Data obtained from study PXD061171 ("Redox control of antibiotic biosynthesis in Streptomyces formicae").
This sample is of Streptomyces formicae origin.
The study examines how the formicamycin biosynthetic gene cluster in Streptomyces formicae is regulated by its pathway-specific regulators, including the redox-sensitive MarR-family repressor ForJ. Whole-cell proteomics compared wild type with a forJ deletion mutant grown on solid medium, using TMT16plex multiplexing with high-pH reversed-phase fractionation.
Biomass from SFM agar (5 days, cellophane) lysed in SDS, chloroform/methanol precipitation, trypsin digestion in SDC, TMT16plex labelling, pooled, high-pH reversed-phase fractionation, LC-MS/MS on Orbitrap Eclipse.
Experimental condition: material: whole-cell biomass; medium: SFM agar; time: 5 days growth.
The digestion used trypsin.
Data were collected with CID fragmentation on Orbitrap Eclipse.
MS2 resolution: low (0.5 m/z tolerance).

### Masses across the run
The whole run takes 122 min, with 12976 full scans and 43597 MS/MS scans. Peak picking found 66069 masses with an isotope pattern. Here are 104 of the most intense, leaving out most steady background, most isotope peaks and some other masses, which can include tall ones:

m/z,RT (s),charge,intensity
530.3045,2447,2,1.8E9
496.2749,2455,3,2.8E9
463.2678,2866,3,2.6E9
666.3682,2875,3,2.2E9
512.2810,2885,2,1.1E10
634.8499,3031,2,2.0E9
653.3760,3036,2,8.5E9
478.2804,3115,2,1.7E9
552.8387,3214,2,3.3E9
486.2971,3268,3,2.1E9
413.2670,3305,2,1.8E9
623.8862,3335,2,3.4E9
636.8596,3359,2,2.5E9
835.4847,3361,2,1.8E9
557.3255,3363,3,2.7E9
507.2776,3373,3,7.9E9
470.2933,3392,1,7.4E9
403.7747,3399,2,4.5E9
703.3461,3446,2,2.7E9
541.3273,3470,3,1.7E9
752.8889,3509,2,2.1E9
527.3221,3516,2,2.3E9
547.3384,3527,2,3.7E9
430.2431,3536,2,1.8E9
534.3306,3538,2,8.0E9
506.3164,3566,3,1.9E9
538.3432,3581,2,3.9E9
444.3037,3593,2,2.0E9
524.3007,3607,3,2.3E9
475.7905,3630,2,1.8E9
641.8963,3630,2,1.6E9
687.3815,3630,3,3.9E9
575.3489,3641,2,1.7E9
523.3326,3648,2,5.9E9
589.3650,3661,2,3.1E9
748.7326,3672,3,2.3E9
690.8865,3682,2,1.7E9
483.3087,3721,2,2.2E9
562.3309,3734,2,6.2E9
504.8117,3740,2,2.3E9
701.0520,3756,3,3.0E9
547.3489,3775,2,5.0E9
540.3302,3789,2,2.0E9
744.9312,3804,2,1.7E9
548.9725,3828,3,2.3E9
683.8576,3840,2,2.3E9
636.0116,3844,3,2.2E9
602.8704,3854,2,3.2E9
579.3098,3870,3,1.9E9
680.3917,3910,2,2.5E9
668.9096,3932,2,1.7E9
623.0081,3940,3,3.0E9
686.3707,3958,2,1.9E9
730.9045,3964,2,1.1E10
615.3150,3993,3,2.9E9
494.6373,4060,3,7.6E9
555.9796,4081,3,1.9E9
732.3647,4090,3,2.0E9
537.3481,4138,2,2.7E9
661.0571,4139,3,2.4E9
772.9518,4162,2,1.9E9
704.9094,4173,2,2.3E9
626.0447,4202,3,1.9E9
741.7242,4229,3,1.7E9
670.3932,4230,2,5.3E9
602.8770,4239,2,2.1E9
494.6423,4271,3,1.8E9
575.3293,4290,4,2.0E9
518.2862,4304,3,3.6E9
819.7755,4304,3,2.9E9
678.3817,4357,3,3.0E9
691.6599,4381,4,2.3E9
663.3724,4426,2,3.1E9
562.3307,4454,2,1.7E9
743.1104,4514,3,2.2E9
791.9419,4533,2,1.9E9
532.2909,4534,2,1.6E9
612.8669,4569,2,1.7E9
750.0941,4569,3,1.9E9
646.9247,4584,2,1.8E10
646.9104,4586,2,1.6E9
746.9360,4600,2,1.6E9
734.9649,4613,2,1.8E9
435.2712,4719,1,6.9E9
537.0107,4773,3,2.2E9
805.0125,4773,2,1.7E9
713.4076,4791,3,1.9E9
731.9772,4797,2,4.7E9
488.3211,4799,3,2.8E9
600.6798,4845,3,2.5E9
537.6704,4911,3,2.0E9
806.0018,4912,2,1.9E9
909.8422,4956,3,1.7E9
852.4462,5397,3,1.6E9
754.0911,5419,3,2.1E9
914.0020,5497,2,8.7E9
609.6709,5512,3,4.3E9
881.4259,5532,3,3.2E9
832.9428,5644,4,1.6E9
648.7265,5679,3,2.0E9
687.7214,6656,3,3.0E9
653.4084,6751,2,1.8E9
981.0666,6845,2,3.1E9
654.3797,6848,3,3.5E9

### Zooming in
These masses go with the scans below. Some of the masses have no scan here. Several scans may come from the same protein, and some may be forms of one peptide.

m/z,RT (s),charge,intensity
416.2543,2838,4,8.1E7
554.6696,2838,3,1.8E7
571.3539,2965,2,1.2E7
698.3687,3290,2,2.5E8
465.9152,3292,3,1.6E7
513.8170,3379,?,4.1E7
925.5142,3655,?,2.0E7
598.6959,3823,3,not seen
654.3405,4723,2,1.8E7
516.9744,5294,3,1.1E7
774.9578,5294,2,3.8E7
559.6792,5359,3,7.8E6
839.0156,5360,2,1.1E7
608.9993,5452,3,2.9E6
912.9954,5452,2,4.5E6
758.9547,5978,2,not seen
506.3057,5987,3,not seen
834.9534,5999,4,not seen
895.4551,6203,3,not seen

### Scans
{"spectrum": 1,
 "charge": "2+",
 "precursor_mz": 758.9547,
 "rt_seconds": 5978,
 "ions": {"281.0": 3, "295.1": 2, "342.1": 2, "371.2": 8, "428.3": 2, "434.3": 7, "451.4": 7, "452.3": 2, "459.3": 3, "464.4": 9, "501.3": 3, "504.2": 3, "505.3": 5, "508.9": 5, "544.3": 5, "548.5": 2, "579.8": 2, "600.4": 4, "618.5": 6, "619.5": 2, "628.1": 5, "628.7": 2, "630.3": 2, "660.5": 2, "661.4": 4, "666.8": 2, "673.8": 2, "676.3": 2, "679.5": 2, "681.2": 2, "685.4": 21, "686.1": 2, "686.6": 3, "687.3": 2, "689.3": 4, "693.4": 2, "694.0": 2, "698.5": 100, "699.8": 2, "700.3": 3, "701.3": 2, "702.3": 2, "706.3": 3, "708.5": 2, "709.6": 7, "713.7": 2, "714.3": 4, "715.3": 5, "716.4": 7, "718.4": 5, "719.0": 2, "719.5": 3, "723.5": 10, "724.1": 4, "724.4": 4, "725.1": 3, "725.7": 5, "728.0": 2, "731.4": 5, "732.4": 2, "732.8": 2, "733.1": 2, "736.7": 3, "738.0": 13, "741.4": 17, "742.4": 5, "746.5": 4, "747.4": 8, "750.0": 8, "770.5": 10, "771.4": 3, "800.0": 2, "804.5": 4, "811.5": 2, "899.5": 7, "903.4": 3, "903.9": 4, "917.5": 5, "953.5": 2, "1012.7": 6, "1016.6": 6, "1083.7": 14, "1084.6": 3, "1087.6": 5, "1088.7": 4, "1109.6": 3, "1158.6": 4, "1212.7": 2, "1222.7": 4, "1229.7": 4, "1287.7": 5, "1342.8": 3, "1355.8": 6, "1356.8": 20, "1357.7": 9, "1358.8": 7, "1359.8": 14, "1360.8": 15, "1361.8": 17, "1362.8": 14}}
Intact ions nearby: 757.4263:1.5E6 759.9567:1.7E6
Candidate peptides:
- [TMTpro]-EALEGLVAAALR (strong)
From: Transcriptional regulator, TetR family (KY5_0107c, A0A291Q0U8)
Peak assignments: 501.3 y5, 770.5 y8, 1012.7 y10, 1083.7 y11, 434.3 b1, 505.3 b2, 618.5 b3, 747.4 b4, 804.5 b5, 917.5 b6, 1016.6 b7, 1087.6 b8, 1158.6 b9, 1229.7 b10, 1342.8 b11, 750.0 prec-H2O++, 619.5 b3 iso1, 771.4 y8 iso1, 1084.6 y11 iso1, 1088.7 b8 iso1

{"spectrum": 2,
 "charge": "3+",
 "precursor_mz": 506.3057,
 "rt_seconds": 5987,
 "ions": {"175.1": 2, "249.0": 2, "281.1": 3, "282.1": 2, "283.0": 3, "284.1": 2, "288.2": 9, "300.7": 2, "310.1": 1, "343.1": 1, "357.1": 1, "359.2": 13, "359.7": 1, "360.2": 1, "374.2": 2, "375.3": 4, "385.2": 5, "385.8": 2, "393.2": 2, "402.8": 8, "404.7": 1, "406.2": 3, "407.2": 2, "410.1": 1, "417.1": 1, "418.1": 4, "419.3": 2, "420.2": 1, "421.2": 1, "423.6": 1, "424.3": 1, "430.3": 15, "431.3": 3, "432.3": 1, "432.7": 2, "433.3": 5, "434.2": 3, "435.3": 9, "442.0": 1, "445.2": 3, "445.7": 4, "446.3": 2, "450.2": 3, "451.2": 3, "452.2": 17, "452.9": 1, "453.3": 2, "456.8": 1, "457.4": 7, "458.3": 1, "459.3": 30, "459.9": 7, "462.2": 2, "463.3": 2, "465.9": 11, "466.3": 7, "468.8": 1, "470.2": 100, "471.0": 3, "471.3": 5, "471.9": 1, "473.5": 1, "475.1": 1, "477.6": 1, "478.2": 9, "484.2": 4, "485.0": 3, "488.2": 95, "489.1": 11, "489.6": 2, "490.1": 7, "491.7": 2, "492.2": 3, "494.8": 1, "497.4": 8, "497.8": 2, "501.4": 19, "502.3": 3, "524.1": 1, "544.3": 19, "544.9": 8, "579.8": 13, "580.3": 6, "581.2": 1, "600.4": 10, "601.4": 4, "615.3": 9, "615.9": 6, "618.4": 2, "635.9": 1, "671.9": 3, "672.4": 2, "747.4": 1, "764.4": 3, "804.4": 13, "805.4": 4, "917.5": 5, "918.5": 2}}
The same neutral mass as scan 1, at another charge and at about the same time. Recurring here: that scan's b5, b6 and y5.
Candidate peptides:
- [TMTpro]-EALEGLVAAALR (strong)
From: Transcriptional regulator, TetR family (KY5_0107c, A0A291Q0U8)
Peak assignments: 175.1 y1, 288.2 y2, 359.2 y3, 430.3 y4, 501.4 y5, 300.7 y6++, 804.4 b5, 402.8 b5++, 917.5 b6, 459.3 b6++, 544.3 b8++, 579.8 b9++, 615.3 b10++, 671.9 b11++, 406.2 a1, 600.4 y6 or b3-H2O, 431.3 y4 iso1, 502.3 y5 iso1, 805.4 b5 iso1, 918.5 b6 iso1

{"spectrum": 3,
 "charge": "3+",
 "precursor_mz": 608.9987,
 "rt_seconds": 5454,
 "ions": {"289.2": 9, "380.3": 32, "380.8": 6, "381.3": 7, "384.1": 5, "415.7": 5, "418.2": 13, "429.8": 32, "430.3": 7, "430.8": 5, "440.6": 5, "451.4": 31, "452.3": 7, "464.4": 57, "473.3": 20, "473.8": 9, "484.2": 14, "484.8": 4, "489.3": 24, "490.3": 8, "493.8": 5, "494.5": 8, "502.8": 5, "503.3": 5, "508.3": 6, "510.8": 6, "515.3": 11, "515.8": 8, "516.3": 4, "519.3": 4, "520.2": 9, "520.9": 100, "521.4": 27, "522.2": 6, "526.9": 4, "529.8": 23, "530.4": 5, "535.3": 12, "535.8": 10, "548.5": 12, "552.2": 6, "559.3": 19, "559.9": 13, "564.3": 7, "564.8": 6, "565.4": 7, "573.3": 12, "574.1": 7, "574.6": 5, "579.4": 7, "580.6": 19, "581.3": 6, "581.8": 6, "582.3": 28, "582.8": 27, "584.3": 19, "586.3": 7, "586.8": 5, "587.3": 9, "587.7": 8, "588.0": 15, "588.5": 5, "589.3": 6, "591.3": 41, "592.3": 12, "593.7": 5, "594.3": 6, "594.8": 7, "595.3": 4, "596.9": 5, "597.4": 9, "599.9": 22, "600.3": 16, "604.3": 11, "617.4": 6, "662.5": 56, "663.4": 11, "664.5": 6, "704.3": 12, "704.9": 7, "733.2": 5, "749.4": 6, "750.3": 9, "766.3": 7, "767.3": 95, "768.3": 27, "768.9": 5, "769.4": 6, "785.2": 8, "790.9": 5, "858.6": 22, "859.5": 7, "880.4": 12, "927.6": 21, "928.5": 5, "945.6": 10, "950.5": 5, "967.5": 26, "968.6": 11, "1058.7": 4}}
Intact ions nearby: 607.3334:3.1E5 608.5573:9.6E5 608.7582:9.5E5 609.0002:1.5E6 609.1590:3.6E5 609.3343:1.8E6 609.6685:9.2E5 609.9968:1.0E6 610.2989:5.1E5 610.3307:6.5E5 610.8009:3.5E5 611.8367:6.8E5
Candidate peptides:
- [TMTpro]-IEDSPAAAAEDK[TMTpro] (strong)
From: Peptidase M14 domain-containing protein (KY5_2482, A0A291Q6T9)
Peak assignments: 451.4 y1, 766.3 y4, 582.3 y9++, 704.3 y11++, 418.2 b1, 662.5 b3, 521.4 b8-H2O++, 452.3 y1 iso1, 663.4 b3 iso1

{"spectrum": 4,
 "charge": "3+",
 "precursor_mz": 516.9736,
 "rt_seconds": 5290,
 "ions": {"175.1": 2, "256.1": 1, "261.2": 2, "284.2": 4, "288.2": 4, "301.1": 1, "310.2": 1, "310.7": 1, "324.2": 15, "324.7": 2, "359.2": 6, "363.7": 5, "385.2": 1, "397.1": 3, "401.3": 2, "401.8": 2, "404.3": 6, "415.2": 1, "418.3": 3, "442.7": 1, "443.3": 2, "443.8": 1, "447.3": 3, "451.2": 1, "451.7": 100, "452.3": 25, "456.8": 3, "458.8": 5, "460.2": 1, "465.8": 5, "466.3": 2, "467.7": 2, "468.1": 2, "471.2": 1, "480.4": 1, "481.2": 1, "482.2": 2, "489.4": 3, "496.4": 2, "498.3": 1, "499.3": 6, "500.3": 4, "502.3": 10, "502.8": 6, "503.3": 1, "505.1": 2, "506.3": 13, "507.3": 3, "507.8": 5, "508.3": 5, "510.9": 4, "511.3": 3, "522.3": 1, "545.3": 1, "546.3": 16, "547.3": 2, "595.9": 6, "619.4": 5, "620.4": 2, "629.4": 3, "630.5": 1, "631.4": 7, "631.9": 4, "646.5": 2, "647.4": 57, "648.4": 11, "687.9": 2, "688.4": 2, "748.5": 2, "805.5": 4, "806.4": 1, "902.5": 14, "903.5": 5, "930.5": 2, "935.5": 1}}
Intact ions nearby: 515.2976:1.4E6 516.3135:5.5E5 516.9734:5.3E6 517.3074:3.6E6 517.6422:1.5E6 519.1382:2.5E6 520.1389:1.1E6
Candidate peptides:
- [TMTpro]-AAVTPGELFALR (very strong)
From: Peptidase M14 domain-containing protein (KY5_2482, A0A291Q6T9)
Peak assignments: 175.1 y1, 288.2 y2, 359.2 y3, 506.3 y4, 619.4 y5, 748.5 y6, 805.5 y7, 902.5 y8, 451.7 y8++, 502.3 y9++, 447.3 b2, 546.3 b3, 647.4 b4, 324.2 b4++, 930.5 b7, 465.8 b7++, 595.9 b9++, 631.4 b10++, 687.9 b11++, 629.4 b4-H2O, 507.3 y4 iso1, 547.3 b3 iso1, 620.4 y5 iso1, 630.5 b4-H2O iso1, 648.4 b4 iso1, 806.4 y7 iso1, 903.5 y8 iso1

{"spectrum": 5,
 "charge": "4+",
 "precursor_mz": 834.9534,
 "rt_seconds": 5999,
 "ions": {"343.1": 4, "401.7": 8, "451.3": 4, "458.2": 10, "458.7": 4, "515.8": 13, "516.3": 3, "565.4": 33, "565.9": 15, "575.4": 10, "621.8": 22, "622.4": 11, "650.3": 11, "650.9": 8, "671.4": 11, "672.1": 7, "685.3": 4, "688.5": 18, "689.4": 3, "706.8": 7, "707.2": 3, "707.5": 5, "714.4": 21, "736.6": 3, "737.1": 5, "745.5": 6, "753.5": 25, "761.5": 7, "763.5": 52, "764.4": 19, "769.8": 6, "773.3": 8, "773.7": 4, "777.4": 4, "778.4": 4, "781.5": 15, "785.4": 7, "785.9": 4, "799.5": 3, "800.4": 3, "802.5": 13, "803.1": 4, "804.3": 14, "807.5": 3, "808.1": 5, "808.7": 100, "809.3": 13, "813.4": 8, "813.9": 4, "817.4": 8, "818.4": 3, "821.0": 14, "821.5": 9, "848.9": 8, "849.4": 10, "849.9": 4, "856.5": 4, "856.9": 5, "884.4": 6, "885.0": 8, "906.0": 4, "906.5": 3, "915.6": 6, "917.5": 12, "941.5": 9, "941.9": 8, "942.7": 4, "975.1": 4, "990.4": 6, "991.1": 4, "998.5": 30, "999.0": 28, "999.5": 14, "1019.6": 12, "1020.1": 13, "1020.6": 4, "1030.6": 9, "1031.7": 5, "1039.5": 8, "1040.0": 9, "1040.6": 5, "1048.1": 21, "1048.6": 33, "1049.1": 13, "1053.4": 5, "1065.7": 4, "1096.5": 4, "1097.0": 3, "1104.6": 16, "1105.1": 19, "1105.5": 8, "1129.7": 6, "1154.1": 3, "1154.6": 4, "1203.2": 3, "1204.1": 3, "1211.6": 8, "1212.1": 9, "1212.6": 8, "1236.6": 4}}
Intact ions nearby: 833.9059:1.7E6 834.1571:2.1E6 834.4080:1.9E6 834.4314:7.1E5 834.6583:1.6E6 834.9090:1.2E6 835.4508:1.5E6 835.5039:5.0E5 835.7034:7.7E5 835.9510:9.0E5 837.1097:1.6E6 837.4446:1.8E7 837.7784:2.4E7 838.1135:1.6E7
Candidate peptides:
- [TMTpro]-AAGALGGIDVLVNNAAVNLPHPLAETSYER (very strong)
From: 3-oxoacyl-[acyl-carrier protein] reductase (KY5_1820, A0A291Q5M2)
Peak assignments: 1065.7 y9, 650.3 y11++, 813.4 y14++, 849.4 y15++, 941.5 y17++, 998.5 y18++, 1048.1 y19++, 1105.1 y20++, 1154.1 y21++, 1211.6 y22++, 575.4 b4, 688.5 b5, 745.5 b6, 802.5 b7, 915.6 b8, 1030.6 b9, 1129.7 b10, 565.4 b10++, 821.0 b15++, 1019.6 b19++, 689.4 b5 iso1, 1031.7 b9 iso1

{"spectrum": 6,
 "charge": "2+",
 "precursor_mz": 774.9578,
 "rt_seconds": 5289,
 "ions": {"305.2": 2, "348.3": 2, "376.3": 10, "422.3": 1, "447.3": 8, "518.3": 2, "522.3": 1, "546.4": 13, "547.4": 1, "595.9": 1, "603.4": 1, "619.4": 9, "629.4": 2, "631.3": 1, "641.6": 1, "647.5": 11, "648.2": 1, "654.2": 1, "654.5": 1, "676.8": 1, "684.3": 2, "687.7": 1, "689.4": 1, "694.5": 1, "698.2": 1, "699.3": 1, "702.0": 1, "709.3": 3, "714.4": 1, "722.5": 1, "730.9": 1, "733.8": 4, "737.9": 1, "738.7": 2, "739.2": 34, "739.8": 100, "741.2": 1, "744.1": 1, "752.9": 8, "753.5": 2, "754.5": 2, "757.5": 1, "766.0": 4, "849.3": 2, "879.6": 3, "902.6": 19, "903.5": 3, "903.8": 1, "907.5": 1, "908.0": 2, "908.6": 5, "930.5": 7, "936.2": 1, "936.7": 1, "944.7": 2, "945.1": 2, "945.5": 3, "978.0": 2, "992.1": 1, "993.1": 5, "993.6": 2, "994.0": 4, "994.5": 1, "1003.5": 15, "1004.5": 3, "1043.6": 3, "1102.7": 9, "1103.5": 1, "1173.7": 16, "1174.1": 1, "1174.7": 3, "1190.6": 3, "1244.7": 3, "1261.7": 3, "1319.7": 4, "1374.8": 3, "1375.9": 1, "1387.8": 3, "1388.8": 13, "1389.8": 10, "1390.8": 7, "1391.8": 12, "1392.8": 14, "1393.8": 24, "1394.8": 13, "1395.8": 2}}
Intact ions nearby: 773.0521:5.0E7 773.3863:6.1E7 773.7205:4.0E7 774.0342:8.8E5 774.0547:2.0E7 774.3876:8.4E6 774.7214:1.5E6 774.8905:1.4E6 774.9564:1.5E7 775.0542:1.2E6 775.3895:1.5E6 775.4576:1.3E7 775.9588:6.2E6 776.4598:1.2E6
The same neutral mass as scan 4, in a different charge state and at about the same time. Recurring here: that scan's b2, b3, b4, b7, y5 and y8.
Candidate peptides:
- [TMTpro]-AAVTPGELFALR (very strong)
From: Peptidase M14 domain-containing protein (KY5_2482, A0A291Q6T9)
Peak assignments: 619.4 y5, 902.6 y8, 1003.5 y9, 1102.7 y10, 1173.7 y11, 376.3 b1, 447.3 b2, 546.4 b3, 647.5 b4, 930.5 b7, 1043.6 b8, 1190.6 b9, 1261.7 b10, 1374.8 b11, 1244.7 b10-NH3, 348.3 a1, 766.0 prec-H2O++, 547.4 b3 iso1, 903.5 y8 iso1, 1004.5 y9 iso1, 1103.5 y10 iso1, 1375.9 b11 iso1

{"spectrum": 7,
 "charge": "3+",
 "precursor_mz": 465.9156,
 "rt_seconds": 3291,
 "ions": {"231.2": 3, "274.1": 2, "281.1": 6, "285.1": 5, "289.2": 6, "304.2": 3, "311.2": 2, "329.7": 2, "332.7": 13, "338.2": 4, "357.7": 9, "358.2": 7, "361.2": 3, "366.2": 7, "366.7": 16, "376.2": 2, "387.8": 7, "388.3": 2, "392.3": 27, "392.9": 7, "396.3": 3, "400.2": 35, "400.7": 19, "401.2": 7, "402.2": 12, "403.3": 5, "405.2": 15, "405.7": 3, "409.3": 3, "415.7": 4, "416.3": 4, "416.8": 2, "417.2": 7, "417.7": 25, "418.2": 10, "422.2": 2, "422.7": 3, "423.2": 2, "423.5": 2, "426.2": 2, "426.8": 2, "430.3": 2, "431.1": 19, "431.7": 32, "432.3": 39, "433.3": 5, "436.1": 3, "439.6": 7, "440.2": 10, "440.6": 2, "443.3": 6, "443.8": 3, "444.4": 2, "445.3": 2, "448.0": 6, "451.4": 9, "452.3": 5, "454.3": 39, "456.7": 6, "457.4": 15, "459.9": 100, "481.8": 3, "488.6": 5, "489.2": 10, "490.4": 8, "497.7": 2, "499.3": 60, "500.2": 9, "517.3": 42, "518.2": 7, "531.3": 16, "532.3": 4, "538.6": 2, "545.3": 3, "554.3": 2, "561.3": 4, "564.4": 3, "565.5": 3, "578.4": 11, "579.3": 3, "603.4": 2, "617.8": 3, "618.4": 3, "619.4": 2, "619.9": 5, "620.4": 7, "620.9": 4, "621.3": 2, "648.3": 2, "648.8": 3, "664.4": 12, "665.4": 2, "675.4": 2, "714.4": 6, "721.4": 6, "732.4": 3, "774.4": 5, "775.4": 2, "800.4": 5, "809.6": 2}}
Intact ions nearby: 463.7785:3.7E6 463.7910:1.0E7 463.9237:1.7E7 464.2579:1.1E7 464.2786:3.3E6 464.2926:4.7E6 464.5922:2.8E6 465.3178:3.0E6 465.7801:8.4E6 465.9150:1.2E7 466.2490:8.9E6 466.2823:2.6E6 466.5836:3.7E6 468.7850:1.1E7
Candidate peptides:
- [TMTpro]-ANANGFDLNR (very strong)
From: Peptidase M14 domain-containing protein (KY5_2482, A0A291Q6T9)
Peak assignments: 289.2 y2, 402.2 y3, 517.3 y4, 664.4 y5, 332.7 y5++, 721.4 y6, 418.2 y7++, 376.2 b1, 561.3 b3, 675.4 b4, 732.4 b5, 366.7 b5++, 440.2 b6++, 499.3 y4-H2O, 357.7 b5-H2O++, 431.1 b6-H2O++, 459.9 prec-H2O+++, 500.2 y4-H2O iso1, 518.2 y4 iso1, 665.4 y5 iso1

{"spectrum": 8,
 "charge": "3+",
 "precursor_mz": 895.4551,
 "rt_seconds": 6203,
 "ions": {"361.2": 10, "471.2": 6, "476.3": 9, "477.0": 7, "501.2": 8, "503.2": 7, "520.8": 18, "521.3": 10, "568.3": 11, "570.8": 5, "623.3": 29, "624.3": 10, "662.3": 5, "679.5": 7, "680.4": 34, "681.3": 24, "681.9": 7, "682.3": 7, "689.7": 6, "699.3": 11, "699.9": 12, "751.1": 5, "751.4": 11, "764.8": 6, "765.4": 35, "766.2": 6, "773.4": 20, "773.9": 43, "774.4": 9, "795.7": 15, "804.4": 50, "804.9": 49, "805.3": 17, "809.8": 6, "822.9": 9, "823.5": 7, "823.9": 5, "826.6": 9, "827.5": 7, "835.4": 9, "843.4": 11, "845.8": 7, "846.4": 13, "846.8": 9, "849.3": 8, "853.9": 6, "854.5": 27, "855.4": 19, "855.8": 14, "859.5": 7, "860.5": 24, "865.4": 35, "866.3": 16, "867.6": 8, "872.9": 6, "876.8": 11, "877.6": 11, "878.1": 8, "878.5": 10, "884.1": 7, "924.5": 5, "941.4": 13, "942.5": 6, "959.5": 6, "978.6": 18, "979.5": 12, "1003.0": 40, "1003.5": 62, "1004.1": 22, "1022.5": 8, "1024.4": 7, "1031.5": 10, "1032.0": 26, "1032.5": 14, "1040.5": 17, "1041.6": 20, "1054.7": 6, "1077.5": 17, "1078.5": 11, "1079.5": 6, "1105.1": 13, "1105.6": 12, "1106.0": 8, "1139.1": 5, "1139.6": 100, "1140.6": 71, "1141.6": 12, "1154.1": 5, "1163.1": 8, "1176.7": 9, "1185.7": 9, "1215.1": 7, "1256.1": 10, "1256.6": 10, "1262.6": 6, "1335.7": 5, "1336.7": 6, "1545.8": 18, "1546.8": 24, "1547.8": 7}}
Candidate peptides:
- [TMTpro]-EMNFDVVPVSNAVLNAGFDWR (very strong)
From: Peptidase M14 domain-containing protein (KY5_2482, A0A291Q6T9)
Peak assignments: 361.2 y2, 476.3 y3, 623.3 y4, 680.4 y5, 751.4 y6, 865.4 y7, 978.6 y8, 1077.5 y9, 1262.6 y11, 1545.8 y14, 773.4 y14++, 822.9 y15++, 1003.5 y18++, 679.5 b3, 941.4 b5, 1040.5 b6, 1139.6 b7, 1335.7 b9, 804.4 b12++, 853.9 b13++, 1003.0 b16++, 1032.0 b17++, 1105.1 b18++, 1163.1 b19++, 1256.1 b20++, 624.3 y4 iso1, 866.3 y7 iso1, 942.5 b5 iso1, 979.5 y8 iso1, 1078.5 y9 iso1, 1140.6 b7 iso1

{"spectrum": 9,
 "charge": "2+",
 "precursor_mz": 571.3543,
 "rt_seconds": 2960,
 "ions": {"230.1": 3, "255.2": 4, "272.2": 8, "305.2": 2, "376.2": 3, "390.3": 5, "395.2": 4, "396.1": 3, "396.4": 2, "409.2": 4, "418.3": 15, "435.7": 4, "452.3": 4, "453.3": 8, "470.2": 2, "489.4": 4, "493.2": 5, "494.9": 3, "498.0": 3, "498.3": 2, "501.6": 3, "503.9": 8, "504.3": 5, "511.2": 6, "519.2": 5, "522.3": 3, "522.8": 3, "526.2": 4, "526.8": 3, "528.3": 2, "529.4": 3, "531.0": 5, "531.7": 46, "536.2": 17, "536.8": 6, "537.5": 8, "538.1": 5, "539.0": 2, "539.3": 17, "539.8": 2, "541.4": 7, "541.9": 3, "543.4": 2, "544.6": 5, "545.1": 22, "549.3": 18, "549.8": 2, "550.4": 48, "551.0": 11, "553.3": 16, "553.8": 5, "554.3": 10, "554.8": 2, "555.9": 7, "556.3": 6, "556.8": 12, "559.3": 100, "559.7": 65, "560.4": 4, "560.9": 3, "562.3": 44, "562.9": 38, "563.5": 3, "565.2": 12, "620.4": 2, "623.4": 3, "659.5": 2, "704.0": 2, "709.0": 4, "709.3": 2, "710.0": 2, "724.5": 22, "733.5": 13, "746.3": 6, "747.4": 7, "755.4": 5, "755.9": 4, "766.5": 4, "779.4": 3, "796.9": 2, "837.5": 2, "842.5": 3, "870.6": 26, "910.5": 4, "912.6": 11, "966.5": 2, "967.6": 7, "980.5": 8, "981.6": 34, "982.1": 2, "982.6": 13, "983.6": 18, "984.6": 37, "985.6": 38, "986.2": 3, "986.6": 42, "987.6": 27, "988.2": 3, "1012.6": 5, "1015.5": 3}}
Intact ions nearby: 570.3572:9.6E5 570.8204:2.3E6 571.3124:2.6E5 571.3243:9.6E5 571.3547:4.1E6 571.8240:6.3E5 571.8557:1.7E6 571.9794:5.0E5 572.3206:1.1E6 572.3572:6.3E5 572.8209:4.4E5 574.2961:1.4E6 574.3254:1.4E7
Candidate peptides:
- [TMTpro]-ITTLHPR (strong)
From: Cell division protein SepF (sepF, A0ABY3WPK0)
Peak assignments: 272.2 y2, 409.2 y3, 522.3 y4, 623.4 y5, 724.5 y6, 418.3 b1, 519.2 b2, 620.4 b3, 733.5 b4, 870.6 b5, 967.6 b6, 255.2 y2-NH3, 390.3 a1, 562.3 prec-H2O++

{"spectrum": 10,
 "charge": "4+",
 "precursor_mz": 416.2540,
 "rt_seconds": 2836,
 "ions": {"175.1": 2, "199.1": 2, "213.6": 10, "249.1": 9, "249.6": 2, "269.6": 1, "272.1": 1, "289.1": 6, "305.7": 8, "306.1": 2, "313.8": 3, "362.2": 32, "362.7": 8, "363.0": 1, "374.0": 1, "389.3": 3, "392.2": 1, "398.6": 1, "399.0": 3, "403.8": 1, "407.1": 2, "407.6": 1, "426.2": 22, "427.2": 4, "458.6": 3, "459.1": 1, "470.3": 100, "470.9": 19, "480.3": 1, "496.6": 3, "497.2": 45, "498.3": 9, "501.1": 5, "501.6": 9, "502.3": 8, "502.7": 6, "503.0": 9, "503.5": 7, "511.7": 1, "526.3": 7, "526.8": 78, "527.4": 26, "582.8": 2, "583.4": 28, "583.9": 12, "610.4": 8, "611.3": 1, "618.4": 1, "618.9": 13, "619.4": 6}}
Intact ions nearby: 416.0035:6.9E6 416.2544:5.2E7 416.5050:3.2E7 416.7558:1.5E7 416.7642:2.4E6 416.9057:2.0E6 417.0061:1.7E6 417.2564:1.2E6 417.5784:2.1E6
Candidate peptides:
- [TMTpro]-SK[TMTpro]DLLAHNR (very strong)
From: Peptidase M14 domain-containing protein (KY5_2482, A0A291Q6T9)
Peak assignments: 289.1 y2, 426.2 y3, 213.6 y3++, 497.2 y4, 249.1 y4++, 610.4 y5, 305.7 y5++, 362.2 y6++, 470.3 b3++, 526.8 b4++, 583.4 b5++, 618.9 b6++, 427.2 y3 iso1, 498.3 y4 iso1, 611.3 y5 iso1

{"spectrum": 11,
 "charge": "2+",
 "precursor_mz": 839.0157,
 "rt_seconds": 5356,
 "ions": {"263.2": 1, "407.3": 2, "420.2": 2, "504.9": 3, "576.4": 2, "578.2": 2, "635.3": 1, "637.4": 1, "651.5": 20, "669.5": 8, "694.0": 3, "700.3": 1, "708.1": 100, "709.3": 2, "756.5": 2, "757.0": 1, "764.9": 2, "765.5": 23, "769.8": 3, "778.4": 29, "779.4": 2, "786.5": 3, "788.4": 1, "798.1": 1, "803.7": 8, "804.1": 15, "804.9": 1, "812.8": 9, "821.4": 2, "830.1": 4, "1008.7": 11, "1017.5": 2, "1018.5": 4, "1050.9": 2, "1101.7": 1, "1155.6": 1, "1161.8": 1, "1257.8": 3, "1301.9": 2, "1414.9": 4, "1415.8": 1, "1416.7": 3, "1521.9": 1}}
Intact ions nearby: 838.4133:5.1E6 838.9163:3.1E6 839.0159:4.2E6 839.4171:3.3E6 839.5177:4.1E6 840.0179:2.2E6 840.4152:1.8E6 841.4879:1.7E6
Candidate peptides:
- [TMTpro]-DGVK[TMTpro]PPVIPF (very strong)
From: Peptidase M14 domain-containing protein (KY5_2482, A0A291Q6T9)
Peak assignments: 263.2 y2, 669.5 y6, 1257.8 y9, 420.2 b1, 576.4 b3, 1008.7 b4, 1301.9 b7, 1414.9 b8, 708.1 b8++, 651.5 b7++ or y6-H2O, 830.1 prec-H2O++, 1415.8 b8 iso1

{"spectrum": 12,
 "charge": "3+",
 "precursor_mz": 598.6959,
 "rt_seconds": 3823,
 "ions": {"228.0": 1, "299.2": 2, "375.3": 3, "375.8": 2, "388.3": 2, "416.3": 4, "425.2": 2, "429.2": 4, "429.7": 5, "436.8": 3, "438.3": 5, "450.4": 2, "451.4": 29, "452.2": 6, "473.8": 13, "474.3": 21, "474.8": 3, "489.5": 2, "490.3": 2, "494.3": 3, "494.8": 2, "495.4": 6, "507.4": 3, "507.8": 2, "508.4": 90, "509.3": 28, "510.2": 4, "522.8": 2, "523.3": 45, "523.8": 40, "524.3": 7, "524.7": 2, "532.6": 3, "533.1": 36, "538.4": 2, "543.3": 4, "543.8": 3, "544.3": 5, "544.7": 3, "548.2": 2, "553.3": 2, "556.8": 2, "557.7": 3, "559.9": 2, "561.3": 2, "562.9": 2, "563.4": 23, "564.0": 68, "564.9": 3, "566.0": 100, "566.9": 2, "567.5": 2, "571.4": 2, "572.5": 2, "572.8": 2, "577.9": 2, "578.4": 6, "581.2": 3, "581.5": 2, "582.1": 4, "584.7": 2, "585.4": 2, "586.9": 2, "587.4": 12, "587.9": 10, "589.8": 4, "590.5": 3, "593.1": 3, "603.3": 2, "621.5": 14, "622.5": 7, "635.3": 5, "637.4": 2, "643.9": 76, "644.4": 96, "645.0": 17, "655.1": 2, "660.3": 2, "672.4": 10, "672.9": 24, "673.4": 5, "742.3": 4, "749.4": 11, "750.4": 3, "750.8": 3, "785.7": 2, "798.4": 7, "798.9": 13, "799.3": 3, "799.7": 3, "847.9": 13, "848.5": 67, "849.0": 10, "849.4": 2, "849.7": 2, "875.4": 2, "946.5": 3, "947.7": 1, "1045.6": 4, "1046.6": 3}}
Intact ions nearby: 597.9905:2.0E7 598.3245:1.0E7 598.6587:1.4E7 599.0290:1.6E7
Candidate peptides:
- [TMTpro]-AAGGVGSAAVQLGK[TMTpro] (very strong)
From: NADPH:quinone oxidoreductase family protein (J4032_16190, A0ABY3WN13)
Peak assignments: 451.4 y1, 508.4 y2, 621.5 y3, 749.4 y4, 848.5 y5, 561.3 b4, 875.4 b8, 438.3 b8++, 946.5 b9, 473.8 b9++, 1045.6 b10, 523.3 b10++, 587.4 b11++, 643.9 b12++, 672.9 b13++, 490.3 y2-H2O, 452.2 y1 iso1, 509.3 y2 iso1, 622.5 y3 iso1, 750.4 y4 iso1, 947.7 b9 iso1, 1046.6 b10 iso1

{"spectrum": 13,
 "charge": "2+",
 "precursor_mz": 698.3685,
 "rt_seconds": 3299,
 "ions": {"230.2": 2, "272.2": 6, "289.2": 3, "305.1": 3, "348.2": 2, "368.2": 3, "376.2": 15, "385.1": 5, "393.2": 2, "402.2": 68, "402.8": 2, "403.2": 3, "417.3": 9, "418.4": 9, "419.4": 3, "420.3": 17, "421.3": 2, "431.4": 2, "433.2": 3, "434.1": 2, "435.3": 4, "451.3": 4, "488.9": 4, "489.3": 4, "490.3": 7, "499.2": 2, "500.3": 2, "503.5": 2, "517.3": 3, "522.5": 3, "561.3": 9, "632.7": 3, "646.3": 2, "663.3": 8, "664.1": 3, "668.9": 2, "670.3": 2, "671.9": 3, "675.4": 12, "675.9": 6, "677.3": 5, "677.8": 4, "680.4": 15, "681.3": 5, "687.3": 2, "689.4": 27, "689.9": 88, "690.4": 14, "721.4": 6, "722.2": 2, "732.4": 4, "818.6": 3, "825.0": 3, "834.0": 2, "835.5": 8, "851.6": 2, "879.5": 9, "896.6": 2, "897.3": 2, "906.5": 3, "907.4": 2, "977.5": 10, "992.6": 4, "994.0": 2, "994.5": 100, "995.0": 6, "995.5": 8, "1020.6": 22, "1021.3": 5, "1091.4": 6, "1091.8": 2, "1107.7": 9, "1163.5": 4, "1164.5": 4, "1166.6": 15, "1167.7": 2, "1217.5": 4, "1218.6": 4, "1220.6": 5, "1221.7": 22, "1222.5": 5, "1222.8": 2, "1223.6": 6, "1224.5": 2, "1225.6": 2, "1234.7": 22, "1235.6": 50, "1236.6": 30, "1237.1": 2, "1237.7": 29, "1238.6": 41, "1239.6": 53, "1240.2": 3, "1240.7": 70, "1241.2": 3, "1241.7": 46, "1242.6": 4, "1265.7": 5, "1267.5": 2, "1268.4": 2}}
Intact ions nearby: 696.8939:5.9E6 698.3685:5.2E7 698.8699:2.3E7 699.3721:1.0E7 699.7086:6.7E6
Same neutral mass as scan 7, in a different charge state and at about the same time. Shared peaks include scan 7's b1, b3, b4, b5, y2, y3, y4 and y6.
Candidate peptides:
- [TMTpro]-ANANGFDLNR (very strong)
From: Peptidase M14 domain-containing protein (KY5_2482, A0A291Q6T9)
Peak assignments: 289.2 y2, 402.2 y3, 517.3 y4, 721.4 y6, 835.5 y7, 906.5 y8, 1020.6 y9, 376.2 b1, 490.3 b2, 561.3 b3, 675.4 b4, 732.4 b5, 879.5 b6, 994.5 b7, 1107.7 b8, 1221.7 b9, 272.2 y2-NH3, 646.3 y5-H2O, 977.5 b7-NH3, 348.2 a1, 689.9 prec-H2O++, 907.4 y8 iso1, 1222.5 b9 iso1

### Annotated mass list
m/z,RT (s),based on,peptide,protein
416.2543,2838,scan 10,[TMTpro]-SK[TMTpro]DLLAHNR,Peptidase M14 domain-containing protein (A0A291Q6T9)
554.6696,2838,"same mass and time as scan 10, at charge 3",[TMTpro]-SK[TMTpro]DLLAHNR,Peptidase M14 domain-containing protein (A0A291Q6T9)
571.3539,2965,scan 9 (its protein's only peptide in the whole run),[TMTpro]-ITTLHPR,sepF (rests on one peptide)
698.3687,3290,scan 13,[TMTpro]-ANANGFDLNR,Peptidase M14 domain-containing protein (A0A291Q6T9)
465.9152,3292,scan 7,[TMTpro]-ANANGFDLNR,Peptidase M14 domain-containing protein (A0A291Q6T9)
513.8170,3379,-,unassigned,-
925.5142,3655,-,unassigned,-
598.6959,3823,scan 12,[TMTpro]-AAGGVGSAAVQLGK[TMTpro],NADPH:quinone oxidoreductase family protein (A0ABY3WN13)
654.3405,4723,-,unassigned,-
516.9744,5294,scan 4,[TMTpro]-AAVTPGELFALR,Peptidase M14 domain-containing protein (A0A291Q6T9)
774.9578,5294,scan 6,[TMTpro]-AAVTPGELFALR,Peptidase M14 domain-containing protein (A0A291Q6T9)
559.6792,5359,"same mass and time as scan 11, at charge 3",[TMTpro]-DGVK[TMTpro]PPVIPF,Peptidase M14 domain-containing protein (A0A291Q6T9)
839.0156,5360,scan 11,[TMTpro]-DGVK[TMTpro]PPVIPF,Peptidase M14 domain-containing protein (A0A291Q6T9)
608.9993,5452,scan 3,[TMTpro]-IEDSPAAAAEDK[TMTpro],Peptidase M14 domain-containing protein (A0A291Q6T9)
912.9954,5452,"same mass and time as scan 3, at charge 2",[TMTpro]-IEDSPAAAAEDK[TMTpro],Peptidase M14 domain-containing protein (A0A291Q6T9)
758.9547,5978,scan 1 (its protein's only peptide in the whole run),[TMTpro]-EALEGLVAAALR,"Transcriptional regulator, TetR family (A0A291Q0U8) (rests on one peptide)"
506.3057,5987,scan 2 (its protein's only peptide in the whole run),[TMTpro]-EALEGLVAAALR,"Transcriptional regulator, TetR family (A0A291Q0U8) (rests on one peptide)"
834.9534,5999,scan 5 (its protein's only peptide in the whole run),[TMTpro]-AAGALGGIDVLVNNAAVNLPHPLAETSYER,3-oxoacyl-[acyl-carrier protein] reductase (A0A291Q5M2) (rests on one peptide)
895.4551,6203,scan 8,[TMTpro]-EMNFDVVPVSNAVLNAGFDWR,Peptidase M14 domain-containing protein (A0A291Q6T9)

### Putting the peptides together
- Scans 3, 4, 6, 7, 8, 10, 11 and 13: 6 peptides of Peptidase M14 domain-containing protein (KY5_2482, A0A291Q6T9). These scans cover residues 166-177, 219-227, 245-254, 332-341 and 658-690 of its 862 residues.